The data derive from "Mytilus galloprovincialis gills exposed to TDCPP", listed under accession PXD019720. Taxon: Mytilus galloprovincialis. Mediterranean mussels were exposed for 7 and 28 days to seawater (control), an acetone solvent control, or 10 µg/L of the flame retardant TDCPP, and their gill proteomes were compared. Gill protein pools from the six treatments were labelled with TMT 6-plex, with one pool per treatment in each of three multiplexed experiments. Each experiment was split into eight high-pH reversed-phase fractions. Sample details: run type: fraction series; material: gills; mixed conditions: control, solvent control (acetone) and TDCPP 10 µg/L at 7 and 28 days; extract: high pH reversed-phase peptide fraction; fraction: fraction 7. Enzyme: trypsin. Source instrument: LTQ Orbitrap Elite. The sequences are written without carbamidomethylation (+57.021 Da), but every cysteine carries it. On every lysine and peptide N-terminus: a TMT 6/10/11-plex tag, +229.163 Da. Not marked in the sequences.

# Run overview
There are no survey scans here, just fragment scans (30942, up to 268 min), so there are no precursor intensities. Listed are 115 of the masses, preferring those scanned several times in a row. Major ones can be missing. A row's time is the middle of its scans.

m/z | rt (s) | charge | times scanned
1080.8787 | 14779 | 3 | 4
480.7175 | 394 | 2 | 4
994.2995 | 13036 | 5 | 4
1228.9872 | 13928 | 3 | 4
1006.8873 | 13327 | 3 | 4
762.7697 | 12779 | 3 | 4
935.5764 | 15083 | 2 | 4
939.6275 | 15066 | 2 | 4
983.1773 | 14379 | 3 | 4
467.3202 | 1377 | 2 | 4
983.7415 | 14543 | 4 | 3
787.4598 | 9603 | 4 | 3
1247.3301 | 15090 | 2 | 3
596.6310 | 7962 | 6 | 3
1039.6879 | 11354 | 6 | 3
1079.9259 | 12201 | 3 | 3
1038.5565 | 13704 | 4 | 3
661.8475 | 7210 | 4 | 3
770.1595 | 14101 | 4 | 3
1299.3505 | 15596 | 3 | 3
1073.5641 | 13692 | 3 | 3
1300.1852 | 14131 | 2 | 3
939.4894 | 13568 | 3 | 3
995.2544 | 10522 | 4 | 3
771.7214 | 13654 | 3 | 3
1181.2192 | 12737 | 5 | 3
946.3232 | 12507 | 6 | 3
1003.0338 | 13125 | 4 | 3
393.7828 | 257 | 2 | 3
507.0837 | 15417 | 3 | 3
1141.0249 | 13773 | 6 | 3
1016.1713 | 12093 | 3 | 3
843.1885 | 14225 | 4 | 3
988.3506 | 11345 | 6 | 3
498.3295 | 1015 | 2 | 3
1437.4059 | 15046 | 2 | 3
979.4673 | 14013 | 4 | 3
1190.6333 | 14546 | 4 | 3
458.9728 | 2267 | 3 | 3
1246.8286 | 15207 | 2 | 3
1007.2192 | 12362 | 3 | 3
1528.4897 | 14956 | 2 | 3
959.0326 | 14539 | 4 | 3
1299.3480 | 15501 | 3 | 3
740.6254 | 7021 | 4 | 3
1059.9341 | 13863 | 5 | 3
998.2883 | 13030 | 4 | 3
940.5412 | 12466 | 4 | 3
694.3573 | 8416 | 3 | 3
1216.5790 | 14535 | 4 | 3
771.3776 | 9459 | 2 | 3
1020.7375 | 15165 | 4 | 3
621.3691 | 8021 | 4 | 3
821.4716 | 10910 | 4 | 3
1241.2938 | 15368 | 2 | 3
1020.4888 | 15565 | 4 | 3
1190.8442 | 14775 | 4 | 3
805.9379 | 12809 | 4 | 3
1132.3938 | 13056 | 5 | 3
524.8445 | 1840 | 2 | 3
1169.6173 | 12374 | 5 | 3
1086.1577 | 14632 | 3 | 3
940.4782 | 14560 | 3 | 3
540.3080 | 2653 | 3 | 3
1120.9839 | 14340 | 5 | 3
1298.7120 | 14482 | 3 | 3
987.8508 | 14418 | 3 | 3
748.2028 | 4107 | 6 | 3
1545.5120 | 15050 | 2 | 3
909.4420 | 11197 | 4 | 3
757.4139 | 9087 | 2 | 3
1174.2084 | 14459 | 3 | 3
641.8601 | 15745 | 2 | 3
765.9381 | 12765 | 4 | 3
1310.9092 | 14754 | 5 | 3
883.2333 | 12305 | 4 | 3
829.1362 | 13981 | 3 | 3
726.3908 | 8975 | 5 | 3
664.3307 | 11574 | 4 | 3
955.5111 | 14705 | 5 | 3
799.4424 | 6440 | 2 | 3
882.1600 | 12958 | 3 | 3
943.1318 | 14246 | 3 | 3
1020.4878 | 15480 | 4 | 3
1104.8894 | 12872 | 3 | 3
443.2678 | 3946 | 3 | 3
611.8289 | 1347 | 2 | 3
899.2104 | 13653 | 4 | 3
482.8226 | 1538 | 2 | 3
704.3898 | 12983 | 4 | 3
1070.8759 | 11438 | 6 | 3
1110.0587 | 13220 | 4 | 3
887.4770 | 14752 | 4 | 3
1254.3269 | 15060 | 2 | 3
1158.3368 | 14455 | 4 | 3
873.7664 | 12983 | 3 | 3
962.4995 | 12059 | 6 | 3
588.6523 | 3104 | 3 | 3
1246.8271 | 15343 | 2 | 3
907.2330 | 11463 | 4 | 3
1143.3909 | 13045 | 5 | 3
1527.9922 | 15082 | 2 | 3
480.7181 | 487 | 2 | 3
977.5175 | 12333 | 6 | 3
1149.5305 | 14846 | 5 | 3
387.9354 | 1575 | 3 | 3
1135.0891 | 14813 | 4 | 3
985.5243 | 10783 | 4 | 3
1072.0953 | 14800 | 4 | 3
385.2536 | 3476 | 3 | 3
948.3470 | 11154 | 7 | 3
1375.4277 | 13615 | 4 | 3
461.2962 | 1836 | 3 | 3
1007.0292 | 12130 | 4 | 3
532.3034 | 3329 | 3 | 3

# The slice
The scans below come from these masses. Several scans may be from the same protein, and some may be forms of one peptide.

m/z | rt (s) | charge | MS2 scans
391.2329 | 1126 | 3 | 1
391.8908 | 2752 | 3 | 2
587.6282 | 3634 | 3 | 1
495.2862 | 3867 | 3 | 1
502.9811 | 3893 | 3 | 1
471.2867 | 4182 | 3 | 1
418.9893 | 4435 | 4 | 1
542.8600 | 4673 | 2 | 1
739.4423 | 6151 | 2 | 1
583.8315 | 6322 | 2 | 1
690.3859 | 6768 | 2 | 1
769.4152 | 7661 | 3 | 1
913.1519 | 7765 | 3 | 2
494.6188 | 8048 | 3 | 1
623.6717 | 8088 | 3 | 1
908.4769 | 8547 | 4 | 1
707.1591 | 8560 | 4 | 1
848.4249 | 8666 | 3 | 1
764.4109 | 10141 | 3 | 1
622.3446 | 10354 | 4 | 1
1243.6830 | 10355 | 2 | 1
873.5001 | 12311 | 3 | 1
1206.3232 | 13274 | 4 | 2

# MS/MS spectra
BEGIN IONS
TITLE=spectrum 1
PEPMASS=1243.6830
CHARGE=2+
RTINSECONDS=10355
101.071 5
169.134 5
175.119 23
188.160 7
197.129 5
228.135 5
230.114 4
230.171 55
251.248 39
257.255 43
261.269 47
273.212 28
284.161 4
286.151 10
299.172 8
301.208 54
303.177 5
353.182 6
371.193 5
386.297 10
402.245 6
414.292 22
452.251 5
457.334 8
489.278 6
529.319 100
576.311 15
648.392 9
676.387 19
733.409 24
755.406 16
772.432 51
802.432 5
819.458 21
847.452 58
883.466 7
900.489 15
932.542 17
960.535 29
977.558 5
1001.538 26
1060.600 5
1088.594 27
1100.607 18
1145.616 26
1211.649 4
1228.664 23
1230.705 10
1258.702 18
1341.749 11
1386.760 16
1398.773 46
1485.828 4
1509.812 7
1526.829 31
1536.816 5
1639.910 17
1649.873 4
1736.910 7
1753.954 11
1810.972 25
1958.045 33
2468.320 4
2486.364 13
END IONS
First choice: ALDFGNLQGLQVTQPVSSVQR (99%)
Ion assignments:
b3	529.319
b6	847.452
whole tag	230.171
b1	301.208
y7	772.432
y13	1398.773
y18	1958.045
y14	1526.829
b7	960.535
a1	273.212
b8	1088.594
y9	1001.538
b9	1145.616
y17	1810.972
b5	733.409
y1	175.119
y11	1228.664
b2	414.292
a6	819.458
b4	676.387
b10	1258.702
y10	1100.607
a7	932.542
y15	1639.910
y7-NH3	755.406
b11	1386.760
y5	576.311
y8	900.489
p	2486.364
y16	1753.954
y12	1341.749
a2	386.297
a10	1230.705
y2-NH3	286.151
a4	648.392
internal LQG	299.172
y14-NH3	1509.812
y8-NH3	883.466
y3	402.245
y4	489.278
a8	1060.600
internal PVSS	371.193
internal PV	197.129
internal PV-CO	169.134
y2	303.177
Imm-Q	101.071
internal NL	228.135
internal TQ	230.114
internal PVS	284.161
y11-NH3	1211.649
b12	1485.828

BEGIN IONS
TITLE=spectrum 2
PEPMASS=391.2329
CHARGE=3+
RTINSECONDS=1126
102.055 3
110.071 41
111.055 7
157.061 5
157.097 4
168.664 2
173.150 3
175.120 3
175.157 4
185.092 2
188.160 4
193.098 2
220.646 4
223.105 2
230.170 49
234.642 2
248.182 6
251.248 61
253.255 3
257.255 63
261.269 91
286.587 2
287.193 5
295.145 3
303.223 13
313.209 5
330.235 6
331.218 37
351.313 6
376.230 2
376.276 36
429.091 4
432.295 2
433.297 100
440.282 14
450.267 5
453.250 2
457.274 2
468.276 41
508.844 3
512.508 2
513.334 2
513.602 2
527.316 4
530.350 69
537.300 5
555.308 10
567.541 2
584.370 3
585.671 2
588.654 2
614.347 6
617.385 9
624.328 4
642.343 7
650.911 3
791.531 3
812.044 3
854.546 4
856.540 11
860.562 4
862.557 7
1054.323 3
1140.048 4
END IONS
First choice: THSSPGK (99%)
Ion assignments:
y2	433.297
y3	530.350
whole tag	230.170
b2	468.276
Imm-H	110.071
b1	331.218
y1	376.276
a2	440.282
a1	303.223
b3	555.308
y4	617.385
b4	642.343
a4	614.347
b2-H2O	450.267
b3-H2O	537.300
b4-H2O	624.328
a3	527.316
internal SP-CO	157.097
b2^2	234.642
internal SP	185.092

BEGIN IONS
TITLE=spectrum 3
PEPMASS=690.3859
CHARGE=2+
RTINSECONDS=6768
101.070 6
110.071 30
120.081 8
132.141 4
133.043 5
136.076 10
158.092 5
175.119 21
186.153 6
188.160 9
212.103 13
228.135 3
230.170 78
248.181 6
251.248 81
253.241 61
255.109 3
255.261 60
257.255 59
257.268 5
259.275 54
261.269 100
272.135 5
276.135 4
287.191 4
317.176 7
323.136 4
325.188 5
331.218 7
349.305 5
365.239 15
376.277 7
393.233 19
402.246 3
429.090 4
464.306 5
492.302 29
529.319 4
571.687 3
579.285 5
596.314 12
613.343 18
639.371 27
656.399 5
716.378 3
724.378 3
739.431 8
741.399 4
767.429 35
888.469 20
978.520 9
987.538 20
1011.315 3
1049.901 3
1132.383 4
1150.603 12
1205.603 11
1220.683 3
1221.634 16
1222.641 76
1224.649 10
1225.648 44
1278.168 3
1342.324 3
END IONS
First choice: YVFQPNLNR (99%)
Ion assignments:
whole tag	230.170
b4	767.429
b2	492.302
b3	639.371
y1	175.119
y8	987.538
y7	888.469
b1	393.233
y5	613.343
a1	365.239
y5-NH3	596.314
Imm-Y	136.076
b6	978.520
Imm-F	120.081
a4	739.431
Imm-Q	101.070
y1-NH3	158.092
internal PNL	325.188
a2	464.306
y2-NH3	272.135
y6	741.399
y3	402.246
y6-NH3	724.378

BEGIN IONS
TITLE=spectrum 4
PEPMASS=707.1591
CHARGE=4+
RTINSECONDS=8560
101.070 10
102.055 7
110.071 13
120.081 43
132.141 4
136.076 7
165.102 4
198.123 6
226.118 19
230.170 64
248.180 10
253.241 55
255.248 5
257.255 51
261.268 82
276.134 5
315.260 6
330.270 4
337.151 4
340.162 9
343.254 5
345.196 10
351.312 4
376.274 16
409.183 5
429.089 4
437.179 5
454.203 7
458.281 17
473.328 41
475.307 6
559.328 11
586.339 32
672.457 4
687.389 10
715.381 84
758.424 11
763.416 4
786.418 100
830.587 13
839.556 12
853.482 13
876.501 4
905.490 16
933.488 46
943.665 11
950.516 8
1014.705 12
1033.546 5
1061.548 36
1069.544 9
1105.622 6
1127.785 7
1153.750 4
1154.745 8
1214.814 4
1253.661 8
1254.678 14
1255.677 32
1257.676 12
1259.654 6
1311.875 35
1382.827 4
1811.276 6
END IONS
First choice: DLQEAFQPQNNPSLALKPK (99%)
Ion assignments:
b5	786.418
b4	715.381
whole tag	230.170
b6	933.488
Imm-F	120.081
y2	473.328
b7	1061.548
y8	1311.875
b3	586.339
internal QP	226.118
b2	458.281
a6	905.490
y1	376.274
y3	830.587
internal PSLALK	839.556
y5	1014.705
a5	758.424
y4	943.665
a4	687.389
Imm-Q	101.070
b1	345.196
internal PQN	340.162
Imm-E	102.055
y6	1127.785
internal PQNN	454.203
internal QP-CO	198.123
internal FQ	276.134
a7	1033.546
y7	1214.814

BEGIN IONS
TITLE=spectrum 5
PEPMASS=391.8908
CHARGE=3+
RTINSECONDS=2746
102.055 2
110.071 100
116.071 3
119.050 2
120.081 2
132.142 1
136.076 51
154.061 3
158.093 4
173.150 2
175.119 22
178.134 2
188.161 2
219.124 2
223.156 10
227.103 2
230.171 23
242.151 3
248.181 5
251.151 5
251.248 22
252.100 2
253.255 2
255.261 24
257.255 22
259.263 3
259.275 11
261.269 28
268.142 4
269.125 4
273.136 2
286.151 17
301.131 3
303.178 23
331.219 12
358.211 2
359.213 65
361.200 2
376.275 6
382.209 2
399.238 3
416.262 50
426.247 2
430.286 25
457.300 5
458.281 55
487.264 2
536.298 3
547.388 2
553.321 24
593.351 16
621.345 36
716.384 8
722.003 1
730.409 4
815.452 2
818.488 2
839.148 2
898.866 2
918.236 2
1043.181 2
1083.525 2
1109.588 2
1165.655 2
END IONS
First choice: EVYHIQR (99%)
Ion assignments:
Imm-H	110.071
b1	359.213
b2	458.281
Imm-Y	136.076
y3	416.262
b3	621.345
a2	430.286
y4	553.321
whole tag	230.171
y2	303.178
y1	175.119
y2-NH3	286.151
a3	593.351
a1	331.219
internal HI-CO	223.156
y5	716.384
internal HI	251.151
y1-NH3	158.093
y3-NH3	399.238
internal YH	301.131
internal IQ	242.151
y4-NH3	536.298
y6	815.452
Imm-E	102.055
internal YH-CO	273.136

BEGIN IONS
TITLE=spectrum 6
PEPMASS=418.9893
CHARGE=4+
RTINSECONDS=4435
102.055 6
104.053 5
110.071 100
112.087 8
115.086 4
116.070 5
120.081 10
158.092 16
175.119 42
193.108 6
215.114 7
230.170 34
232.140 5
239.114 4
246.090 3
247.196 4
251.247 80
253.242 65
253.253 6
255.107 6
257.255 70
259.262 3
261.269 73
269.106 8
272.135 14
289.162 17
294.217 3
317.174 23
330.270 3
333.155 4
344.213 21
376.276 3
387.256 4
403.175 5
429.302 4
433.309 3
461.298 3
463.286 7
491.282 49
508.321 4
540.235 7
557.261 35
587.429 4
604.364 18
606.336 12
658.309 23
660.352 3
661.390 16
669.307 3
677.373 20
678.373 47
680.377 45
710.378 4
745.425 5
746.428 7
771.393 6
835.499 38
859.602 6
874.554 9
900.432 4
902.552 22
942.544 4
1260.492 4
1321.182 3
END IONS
First choice: KWELTHMNR (99%)
Ion assignments:
Imm-H	110.071
y1	175.119
y4	557.261
whole tag	230.170
y5	658.309
b3	902.552
y2	289.162
y1-NH3	158.092
y2-NH3	272.135
a3	874.554
Imm-R-NH3	112.087
y4-NH3	540.235
Imm-E	102.055
y6	771.393
Imm-M	104.053
y3-NH3	403.175
y7	900.432
b2^2	387.256
b4^2	508.321
b1	587.429
b1^2	294.217

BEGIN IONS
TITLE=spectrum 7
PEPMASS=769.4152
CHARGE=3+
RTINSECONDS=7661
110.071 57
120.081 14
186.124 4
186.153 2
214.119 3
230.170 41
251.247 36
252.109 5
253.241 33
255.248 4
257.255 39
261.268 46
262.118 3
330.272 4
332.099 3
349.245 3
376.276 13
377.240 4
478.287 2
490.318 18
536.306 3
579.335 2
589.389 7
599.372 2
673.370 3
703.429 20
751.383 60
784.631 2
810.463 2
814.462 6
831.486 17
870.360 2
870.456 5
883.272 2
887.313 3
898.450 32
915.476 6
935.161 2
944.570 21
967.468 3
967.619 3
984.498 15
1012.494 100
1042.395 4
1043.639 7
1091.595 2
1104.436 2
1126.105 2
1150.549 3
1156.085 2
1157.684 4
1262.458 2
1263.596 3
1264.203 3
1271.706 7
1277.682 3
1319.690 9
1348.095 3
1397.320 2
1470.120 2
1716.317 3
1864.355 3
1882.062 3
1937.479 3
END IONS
First choice: FTTGDFNHNVLQNVNK (99%)
Ion assignments:
b7	1012.494
b5	751.383
Imm-H	110.071
whole tag	230.170
b6	898.450
y6	944.570
y4	703.429
y2	490.318
y5	831.486
a7	984.498
Imm-F	120.081
y1	376.276
y7	1043.639
y3	589.389
y5-NH3	814.462
internal NH	252.109
a6	870.456
y8	1157.684
internal NV-CO	186.124
b1	377.240
b9	1263.596
a1	349.245
internal NV	214.119
internal FN	262.118
b3	579.335
b2	478.287

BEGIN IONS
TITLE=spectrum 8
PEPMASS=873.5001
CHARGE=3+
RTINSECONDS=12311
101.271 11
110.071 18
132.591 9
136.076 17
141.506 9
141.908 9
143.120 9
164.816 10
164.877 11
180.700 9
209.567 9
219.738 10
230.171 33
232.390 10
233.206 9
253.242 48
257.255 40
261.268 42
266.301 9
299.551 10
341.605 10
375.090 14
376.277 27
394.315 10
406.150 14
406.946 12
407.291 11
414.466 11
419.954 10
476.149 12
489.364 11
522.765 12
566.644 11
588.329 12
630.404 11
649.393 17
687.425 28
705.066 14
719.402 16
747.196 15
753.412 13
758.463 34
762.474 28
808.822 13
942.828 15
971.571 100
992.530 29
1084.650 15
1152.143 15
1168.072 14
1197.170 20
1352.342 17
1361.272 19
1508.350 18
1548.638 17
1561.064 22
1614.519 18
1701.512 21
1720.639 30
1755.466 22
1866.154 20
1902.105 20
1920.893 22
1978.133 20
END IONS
First choice: ILSSGANVILTTGGIDDLCLK (99%)
Ion assignments:
b8	971.571
b6	758.463
whole tag	230.171
y6	992.530
y4	762.474
b5	687.425
y1	376.277
y3	649.393
b9	1084.650
b4	630.404
y2	489.364

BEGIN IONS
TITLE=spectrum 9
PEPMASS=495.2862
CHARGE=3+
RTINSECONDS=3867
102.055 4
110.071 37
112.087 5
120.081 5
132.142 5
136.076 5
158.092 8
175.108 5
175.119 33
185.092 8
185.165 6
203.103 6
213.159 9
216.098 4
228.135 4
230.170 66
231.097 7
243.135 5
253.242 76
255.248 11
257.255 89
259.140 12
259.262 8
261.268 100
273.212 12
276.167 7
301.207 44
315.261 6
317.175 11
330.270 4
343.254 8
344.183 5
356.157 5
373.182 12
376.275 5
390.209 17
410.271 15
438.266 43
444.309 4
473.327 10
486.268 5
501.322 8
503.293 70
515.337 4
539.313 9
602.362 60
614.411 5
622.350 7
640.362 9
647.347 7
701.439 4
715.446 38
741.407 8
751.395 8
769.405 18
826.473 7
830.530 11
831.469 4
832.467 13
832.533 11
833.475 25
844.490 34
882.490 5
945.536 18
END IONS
First choice: AHTTELVLNTR (90%) or AHTTELVINTR (5%)
Ion assignments for the first candidate:
y4	503.293
whole tag	230.170
y5	602.362
b1	301.207
b2	438.266
y6	715.446
Imm-H	110.071
y7	844.490
y1	175.119
b5	769.405
y8	945.536
y3	390.209
a2	410.271
a1	273.212
y3-NH3	373.182
y2-NH3	259.140
b3	539.313
internal LV	213.159
b4	640.362
b5-H2O	751.395
a5	741.407
y1-NH3	158.092
internal TT-H2O	185.092
internal TE	231.097
y7-H2O	826.473
b4-H2O	622.350
y2	276.167
internal TT	203.103
internal LV-CO	185.165
Imm-R-NH3	112.087
y4-NH3	486.268
b6	882.490
internal TT-CO	175.108
internal EL	243.135
internal TEL	344.183
internal NT	216.098
internal LN	228.135
Imm-E	102.055

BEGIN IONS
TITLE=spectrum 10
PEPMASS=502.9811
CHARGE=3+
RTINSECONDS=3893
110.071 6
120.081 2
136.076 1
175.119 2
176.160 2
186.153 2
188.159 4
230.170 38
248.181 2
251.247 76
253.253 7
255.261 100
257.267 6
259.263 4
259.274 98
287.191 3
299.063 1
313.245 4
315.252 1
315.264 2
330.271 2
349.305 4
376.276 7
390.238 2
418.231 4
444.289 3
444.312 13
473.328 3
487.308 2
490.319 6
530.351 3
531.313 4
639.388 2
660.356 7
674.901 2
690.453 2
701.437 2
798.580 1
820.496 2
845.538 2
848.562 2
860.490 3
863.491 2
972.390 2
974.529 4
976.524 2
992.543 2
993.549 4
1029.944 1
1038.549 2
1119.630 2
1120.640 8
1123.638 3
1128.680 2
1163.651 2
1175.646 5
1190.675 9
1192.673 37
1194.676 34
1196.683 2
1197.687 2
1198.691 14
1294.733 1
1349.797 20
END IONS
First choice: GMIEKNK (90%)
Ion assignments:
whole tag	230.170
b4	660.356
y1	376.276
y2	490.319
b3	531.313
b2	418.231
b1	287.191
a2	390.238

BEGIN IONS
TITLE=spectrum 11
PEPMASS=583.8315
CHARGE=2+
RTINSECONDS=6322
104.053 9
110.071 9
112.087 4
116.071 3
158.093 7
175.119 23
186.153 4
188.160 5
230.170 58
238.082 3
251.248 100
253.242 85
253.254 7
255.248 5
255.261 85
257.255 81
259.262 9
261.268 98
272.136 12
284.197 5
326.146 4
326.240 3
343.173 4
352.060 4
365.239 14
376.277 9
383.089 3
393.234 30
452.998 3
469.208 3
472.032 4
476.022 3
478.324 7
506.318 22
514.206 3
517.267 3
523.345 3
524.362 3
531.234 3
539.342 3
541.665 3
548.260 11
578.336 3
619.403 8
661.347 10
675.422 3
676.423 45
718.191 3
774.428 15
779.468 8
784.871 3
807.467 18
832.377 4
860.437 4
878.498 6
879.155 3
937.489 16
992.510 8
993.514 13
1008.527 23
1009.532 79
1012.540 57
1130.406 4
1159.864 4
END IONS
First choice: YIIGMANR (99%)
Ion assignments:
whole tag	230.170
b4	676.423
b1	393.234
y1	175.119
b2	506.318
b5	807.467
y7	774.428
a1	365.239
y2-NH3	272.136
y5	548.260
y6	661.347
Imm-M	104.053
b3	619.403
a5	779.468
a2	478.324
y1-NH3	158.093
b6	878.498
internal IIG	284.197
y3-NH3	343.173
Imm-R-NH3	112.087
y5-NH3	531.234

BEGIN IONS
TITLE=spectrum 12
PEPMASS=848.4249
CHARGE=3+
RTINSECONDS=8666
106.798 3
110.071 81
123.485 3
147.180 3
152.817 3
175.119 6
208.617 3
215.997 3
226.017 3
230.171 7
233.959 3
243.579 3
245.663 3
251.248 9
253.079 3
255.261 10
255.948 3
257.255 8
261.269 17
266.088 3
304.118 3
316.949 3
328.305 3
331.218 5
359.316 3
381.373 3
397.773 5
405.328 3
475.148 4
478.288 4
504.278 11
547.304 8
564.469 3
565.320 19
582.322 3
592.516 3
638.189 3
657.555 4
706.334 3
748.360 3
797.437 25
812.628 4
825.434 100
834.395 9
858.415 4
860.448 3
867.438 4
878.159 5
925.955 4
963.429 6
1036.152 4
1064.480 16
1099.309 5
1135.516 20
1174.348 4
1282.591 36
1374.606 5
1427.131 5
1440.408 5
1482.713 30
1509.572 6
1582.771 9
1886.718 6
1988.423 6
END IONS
First choice: TFSPYHVSLFATEQSDISER (99%)
Ion assignments:
b5	825.434
Imm-H	110.071
y11	1282.591
y13	1482.713
a5	797.437
y10	1135.516
b3	565.320
y9	1064.480
y4	504.278
y7	834.395
b3-H2O	547.304
whole tag	230.171
y8	963.429
y1	175.119
b1	331.218
b2	478.288
y6	706.334

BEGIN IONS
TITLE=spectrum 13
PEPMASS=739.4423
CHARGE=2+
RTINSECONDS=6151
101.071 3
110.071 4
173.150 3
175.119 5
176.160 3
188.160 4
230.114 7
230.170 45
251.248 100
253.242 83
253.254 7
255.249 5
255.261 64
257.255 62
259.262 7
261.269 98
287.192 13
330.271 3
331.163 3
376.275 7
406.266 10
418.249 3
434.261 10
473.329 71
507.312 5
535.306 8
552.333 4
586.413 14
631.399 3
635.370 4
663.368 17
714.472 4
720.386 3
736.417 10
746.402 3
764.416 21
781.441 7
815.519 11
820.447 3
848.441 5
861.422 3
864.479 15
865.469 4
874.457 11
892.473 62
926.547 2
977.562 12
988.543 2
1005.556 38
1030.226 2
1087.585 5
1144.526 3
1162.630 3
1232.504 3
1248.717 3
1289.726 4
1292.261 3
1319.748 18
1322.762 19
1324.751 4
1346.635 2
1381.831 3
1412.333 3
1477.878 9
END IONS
First choice: GFTQTQLPK (99%)
Ion assignments:
y2	473.329
b6	892.473
whole tag	230.170
b7	1005.556
b5	764.416
b4	663.368
a6	864.479
y3	586.413
b1	287.192
a7	977.562
y5	815.519
b6-H2O	874.457
a5	736.417
b2	434.261
a2	406.266
p	1477.878
b3	535.306
y1	376.275
a3	507.312
a4	635.370
y4	714.472
Imm-Q	101.071
internal TQT	331.163
b5-H2O	746.402
y6-NH3	926.547

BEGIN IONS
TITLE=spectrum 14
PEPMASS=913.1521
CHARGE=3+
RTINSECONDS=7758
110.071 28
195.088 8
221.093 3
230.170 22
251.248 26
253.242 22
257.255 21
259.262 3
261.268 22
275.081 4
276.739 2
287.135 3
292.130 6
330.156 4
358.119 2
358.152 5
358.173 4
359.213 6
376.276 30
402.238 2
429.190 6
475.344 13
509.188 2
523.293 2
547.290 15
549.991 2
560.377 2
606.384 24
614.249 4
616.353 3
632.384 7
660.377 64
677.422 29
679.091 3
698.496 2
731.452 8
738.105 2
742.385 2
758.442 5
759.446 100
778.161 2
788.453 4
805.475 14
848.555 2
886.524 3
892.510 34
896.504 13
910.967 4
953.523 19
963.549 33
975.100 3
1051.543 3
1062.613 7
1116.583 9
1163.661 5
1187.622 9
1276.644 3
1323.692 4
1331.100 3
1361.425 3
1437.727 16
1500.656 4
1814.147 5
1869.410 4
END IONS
First choice: ESTLVHGYALNCTVASQAMVK (99%)
Ion assignments:
b5	759.446
b4	660.377
y6	892.510
y7	963.549
y1	376.276
y4	677.422
Imm-H	110.071
y3	606.384
whole tag	230.170
b7	953.523
y11	1437.727
b3	547.290
y5	805.475
b6	896.504
y2	475.344
b9	1187.622
b8	1116.583
internal HG	195.088
a5	731.452
y8	1062.613
a4	632.384
internal HGYA	429.190
b1	359.213
internal GYA	292.130
internal HGY	358.152
y9	1163.661
y10	1323.692
y5-NH3	788.453
internal ASQA	358.173
internal NC	275.081
internal GY	221.093
internal ASQ	287.135
y8-NH3^2	523.293

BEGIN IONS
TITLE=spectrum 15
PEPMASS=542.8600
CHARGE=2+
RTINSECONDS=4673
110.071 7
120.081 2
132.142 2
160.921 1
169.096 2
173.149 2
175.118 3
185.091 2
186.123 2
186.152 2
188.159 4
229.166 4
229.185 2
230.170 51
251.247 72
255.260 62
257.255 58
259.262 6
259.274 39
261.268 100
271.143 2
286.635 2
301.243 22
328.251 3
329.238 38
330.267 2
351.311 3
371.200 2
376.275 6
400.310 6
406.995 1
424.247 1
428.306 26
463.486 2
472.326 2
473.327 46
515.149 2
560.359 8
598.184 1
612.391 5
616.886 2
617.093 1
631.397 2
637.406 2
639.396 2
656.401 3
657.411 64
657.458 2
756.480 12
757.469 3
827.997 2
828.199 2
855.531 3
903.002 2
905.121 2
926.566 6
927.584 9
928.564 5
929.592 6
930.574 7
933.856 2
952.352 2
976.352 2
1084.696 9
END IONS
First choice: unassigned

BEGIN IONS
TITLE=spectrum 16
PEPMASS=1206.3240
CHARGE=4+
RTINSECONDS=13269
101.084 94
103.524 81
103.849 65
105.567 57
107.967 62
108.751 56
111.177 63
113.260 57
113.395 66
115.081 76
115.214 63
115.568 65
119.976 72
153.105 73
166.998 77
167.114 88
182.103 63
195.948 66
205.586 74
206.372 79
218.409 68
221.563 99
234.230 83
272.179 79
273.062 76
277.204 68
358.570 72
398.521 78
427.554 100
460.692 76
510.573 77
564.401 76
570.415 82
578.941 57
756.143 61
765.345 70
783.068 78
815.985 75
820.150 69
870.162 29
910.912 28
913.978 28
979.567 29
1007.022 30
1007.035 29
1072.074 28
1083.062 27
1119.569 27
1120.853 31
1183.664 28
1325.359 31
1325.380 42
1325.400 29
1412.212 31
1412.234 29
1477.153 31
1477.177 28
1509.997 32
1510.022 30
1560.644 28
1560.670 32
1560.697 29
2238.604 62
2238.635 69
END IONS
First choice: unidentified

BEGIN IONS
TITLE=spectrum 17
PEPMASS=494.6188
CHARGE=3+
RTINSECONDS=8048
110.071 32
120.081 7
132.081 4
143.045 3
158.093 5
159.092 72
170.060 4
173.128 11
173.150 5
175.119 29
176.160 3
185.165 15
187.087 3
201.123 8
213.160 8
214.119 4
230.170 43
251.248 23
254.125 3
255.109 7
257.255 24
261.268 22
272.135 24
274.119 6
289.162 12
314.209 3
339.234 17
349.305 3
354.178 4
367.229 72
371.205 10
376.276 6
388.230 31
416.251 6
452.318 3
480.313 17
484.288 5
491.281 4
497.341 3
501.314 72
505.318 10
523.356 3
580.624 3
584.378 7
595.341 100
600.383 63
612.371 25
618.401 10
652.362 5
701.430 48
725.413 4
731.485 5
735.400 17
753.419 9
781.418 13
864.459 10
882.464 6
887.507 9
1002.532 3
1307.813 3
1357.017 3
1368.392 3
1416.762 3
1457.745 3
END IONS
First choice: HIDWTVLVNR (99%)
Ion assignments:
b3	595.341
Imm-W	159.092
y4	501.314
b1	367.229
y5	600.383
y6	701.430
whole tag	230.170
Imm-H	110.071
y3	388.230
y1	175.119
y2-NH3	272.135
b2	480.313
a1	339.234
internal VL-CO	185.165
b4	781.418
y2	289.162
internal TV-CO	173.128
y3-NH3	371.205
b5-H2O	864.459
y7	887.507
a4	753.419
internal TV	201.123
internal VL	213.160
b5	882.464
y1-NH3	158.093
y4-NH3	484.288
internal VN	214.119
a2	452.318
y8	1002.532
internal TVL	314.209

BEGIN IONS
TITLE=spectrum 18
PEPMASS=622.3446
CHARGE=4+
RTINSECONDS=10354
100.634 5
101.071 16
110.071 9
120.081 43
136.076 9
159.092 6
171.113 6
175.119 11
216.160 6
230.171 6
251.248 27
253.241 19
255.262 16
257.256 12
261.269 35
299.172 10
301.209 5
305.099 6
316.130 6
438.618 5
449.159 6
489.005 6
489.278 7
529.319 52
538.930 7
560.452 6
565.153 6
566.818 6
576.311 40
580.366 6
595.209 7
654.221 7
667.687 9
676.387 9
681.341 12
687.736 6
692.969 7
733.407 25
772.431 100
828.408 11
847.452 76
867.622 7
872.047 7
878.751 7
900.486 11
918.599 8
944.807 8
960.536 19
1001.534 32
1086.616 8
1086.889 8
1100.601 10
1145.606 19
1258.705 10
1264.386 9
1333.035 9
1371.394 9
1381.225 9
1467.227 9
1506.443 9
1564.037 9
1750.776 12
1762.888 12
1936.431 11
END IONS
The same neutral mass as scan 1, at another charge and at about the same time. The peaks in common include scan 1's b10, y1, y4, y5, y7, y8, y9 and y10.
First choice: ALDFGNLQGLQVTQPVSSVQR (99%)
Ion assignments:
y7	772.431
b6	847.452
b3	529.319
Imm-F	120.081
y5	576.311
y9	1001.534
b5	733.407
b9	1145.606
b7	960.536
Imm-Q	101.071
y1	175.119
y8	900.486
y10	1100.601
b10	1258.705
internal LQG	299.172
b4	676.387
y4	489.278
internal GL	171.113
whole tag	230.171
b1	301.209

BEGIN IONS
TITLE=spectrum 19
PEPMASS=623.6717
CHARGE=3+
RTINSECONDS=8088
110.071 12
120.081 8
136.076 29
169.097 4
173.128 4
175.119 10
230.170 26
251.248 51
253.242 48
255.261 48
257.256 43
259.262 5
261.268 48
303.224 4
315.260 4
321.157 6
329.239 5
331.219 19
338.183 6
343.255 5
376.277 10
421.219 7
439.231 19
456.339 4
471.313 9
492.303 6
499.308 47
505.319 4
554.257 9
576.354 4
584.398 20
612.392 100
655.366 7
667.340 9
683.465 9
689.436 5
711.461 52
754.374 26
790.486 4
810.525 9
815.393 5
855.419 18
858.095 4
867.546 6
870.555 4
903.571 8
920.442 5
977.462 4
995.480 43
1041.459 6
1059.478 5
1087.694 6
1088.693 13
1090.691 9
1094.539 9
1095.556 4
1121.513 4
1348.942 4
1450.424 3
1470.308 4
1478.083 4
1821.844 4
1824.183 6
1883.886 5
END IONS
First choice: TPALVVGM(+15.99)TSLDTYR (99%)
Ion assignments:
b4	612.392
b5	711.461
b3	499.308
y9-CH4SO	995.480
Imm-Y	136.076
y6	754.374
whole tag	230.170
a4	584.398
y3	439.231
b1	331.219
y7	855.419
y1	175.119
y5	667.340
y4	554.257
b6	810.525
a5	683.465
a3	471.313
y3-H2O	421.219
b7	867.546
y9-H2O	1041.459
y2	338.183
y2-NH3	321.157
y9	1059.478
a1	303.224
internal PA	169.097

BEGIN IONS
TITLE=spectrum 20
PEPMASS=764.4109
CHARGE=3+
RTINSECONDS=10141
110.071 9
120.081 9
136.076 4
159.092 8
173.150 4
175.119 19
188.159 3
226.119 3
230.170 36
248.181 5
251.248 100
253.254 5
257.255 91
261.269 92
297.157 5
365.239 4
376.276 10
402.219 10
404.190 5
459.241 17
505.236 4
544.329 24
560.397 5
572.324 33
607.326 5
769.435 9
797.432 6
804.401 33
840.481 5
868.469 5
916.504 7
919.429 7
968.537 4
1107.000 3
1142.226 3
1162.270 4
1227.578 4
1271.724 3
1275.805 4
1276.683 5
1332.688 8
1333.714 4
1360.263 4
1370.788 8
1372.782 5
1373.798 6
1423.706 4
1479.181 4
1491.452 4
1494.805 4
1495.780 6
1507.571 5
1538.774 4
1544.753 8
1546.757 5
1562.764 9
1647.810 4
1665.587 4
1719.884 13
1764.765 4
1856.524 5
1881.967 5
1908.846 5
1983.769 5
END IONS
First choice: GDGLPQAFKDLWTNDR (99%)
Ion assignments:
whole tag	230.170
y6	804.401
b4	572.324
a4	544.329
y1	175.119
b3	459.241
y12	1719.884
b2	402.219
a6	769.435
Imm-F	120.081
Imm-W	159.092
y7	919.429
internal PQAFKD	916.504
b9 13C	1373.798
b6	797.432
b7	868.469
y3	404.190
internal PQA	297.157
y8	1276.683
b9	1372.782
a7	840.481
y4	505.236
y10	1494.805

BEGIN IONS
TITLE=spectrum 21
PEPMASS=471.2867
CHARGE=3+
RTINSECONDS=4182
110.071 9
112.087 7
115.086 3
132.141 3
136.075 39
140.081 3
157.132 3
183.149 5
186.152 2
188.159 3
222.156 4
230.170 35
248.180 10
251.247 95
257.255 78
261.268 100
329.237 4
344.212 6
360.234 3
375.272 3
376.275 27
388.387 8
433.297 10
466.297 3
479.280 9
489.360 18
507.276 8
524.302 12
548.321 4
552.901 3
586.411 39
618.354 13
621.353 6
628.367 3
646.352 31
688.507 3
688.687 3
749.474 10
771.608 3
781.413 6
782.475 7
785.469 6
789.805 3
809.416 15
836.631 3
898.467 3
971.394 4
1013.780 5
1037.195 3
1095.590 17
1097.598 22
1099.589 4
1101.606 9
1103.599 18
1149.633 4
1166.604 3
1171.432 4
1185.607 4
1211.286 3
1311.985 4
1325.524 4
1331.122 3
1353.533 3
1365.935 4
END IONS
First choice: GGYRYPIK (95%)
Ion assignments:
y3	586.411
Imm-Y	136.075
whole tag	230.170
b4-NH3	646.352
y1	376.275
y2	489.360
b5-NH3	809.416
y4	749.474
a3	479.280
b3	507.276
Imm-R-NH3	112.087
b2	344.212

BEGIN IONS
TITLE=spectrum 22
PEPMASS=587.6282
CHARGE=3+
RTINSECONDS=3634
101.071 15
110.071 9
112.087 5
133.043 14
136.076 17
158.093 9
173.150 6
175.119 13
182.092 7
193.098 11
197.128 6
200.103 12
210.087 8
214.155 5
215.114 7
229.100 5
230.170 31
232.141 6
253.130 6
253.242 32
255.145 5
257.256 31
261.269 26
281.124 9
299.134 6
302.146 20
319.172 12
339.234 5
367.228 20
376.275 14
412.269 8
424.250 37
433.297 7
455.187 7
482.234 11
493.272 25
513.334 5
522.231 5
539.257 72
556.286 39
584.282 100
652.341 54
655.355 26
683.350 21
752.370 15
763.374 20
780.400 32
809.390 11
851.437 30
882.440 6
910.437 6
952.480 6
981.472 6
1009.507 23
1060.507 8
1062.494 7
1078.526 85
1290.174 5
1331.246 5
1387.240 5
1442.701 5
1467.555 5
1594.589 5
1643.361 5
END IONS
First choice: HGCVS(-18.01)GTAQLGYSGR (90%)
Ion assignments:
b3	584.282
y11	1078.526
y5	539.257
y6	652.341
a3	556.286
b2	424.250
y7	780.400
whole tag	230.170
y8	851.437
a4	655.355
y10	1009.507
b4	683.350
y3-NH3	302.146
b1	367.228
y7-NH3	763.374
Imm-Y	136.076
b5	752.370
Imm-Q	101.071
Imm-C(cam)	133.043
y1	175.119
internal AQ	200.103
y3	319.172
b6	809.390
y4	482.234
Imm-H	110.071
y1-NH3	158.093
y11-H2O	1060.507
y2-NH3	215.114
b8	981.472
y9	952.480
b7	910.437
y2	232.141
a7	882.440
internal S(-18.01)GTA	299.134
a1	339.234
b12	1442.701
y5-NH3	522.231
Imm-R-NH3	112.087

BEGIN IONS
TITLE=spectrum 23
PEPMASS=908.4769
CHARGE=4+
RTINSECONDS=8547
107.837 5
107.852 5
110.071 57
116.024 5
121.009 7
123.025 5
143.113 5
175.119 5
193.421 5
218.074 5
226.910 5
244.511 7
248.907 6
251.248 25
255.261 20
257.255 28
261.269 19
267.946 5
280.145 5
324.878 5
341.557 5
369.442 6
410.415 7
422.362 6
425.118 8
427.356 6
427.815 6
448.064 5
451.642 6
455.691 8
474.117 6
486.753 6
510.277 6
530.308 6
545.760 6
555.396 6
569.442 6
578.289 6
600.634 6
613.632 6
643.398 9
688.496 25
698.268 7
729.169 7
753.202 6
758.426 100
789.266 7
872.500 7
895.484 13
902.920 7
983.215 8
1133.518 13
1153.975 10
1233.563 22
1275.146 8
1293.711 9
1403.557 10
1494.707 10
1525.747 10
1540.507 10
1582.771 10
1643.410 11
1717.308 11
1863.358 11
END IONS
First choice: unidentified

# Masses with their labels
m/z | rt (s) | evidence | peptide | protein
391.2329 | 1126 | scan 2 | THSSPGK | MgC1q47
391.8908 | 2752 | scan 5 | EVYHIQR | Cilia- and flagella-associated protein 58 central coiled coil domain-containing protein (A0A8B6DNA9)
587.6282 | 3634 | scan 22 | HGCVS(-18.01)GTAQLGYSGR | H-type lectin domain-containing protein (A0A8B6FPG5)
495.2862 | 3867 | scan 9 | AHTTELVLNTR | MgC1q47
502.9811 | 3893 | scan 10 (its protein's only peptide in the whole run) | GMIEKNK | Thioredoxin (A0A8B6H5W0) (rests on one peptide)
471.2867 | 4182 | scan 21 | GGYRYPIK | T-complex protein 1 subunit alpha (A0A8B6DIG2)
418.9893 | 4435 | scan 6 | KWELTHMNR | Uncharacterized protein (A0A8B6E9W8)
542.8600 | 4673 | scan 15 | unassigned | -
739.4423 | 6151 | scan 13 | GFTQTQLPK | Coactosin-like protein (A0A8B6FSW2)
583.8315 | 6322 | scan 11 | YIIGMANR | Acetyl-CoA hydrolase (A0A8B6CDR5)
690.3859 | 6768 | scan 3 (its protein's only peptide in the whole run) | YVFQPNLNR | Fibronectin type-III domain-containing protein (A0A8B6DMW7) (rests on one peptide)
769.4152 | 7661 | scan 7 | FTTGDFNHNVLQNVNK | V-type H+-transporting ATPase subunit D (A0A8B6DJN4)
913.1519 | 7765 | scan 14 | ESTLVHGYALNCTVASQAMVK | T-complex protein 1 subunit alpha (A0A8B6DIG2)
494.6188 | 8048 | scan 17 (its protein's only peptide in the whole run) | HIDWTVLVNR | non-specific serine/threonine protein kinase (A0A8B6EF34) (rests on one peptide)
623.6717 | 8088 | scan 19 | TPALVVGM(+15.99)TSLDTYR | H-type lectin domain-containing protein (A0A8B6FPG5)
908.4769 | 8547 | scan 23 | unassigned | -
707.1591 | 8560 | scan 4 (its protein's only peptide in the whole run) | DLQEAFQPQNNPSLALKPK | Caspase 7 (A0A8B6CGA6) (rests on one peptide)
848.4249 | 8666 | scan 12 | TFSPYHVSLFATEQSDISER | Coactosin-like protein (A0A8B6FSW2)
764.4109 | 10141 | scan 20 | GDGLPQAFKDLWTNDR | Uncharacterized protein (A0A8B6E9W8)
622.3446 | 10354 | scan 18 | ALDFGNLQGLQVTQPVSSVQR | Small ribosomal subunit protein eS17 (A0A8B6CSI5)
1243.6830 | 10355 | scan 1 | ALDFGNLQGLQVTQPVSSVQR | Small ribosomal subunit protein eS17 (A0A8B6CSI5)
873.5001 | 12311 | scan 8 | ILSSGANVILTTGGIDDLCLK | T-complex protein 1 subunit alpha (A0A8B6DIG2)
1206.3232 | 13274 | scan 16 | unassigned | -

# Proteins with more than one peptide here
- Scans 2 and 9: 2 peptides of Putative C1q domain containing protein MgC1q47 (MgC1q47, F0V484). These scans cover residues 113-123 and 155-161 of its 180 residues.
- Scans 6 and 20: 2 peptides of Uncharacterized protein (MGAL_10B063965, A0A8B6E9W8). These scans cover residues 113-128 and 346-354 of its 373 residues.
- Scans 8, 14 and 21: 3 peptides of T-complex protein 1 subunit alpha (MGAL_10B085441, A0A8B6DIG2). These scans cover residues 197-204, 218-238 and 289-309 of its 566 residues.
- Scans 12 and 13: 2 peptides of Coactosin-like protein (MGAL_10B065648, A0A8B6FSW2). These scans cover residues 157-165 and 288-307 of its 324 residues.
- Scans 19 and 22: 2 peptides of H-type lectin domain-containing protein (MGAL_10B088974, A0A8B6FPG5). These scans cover residues 157-171 and 189-203 of its 245 residues.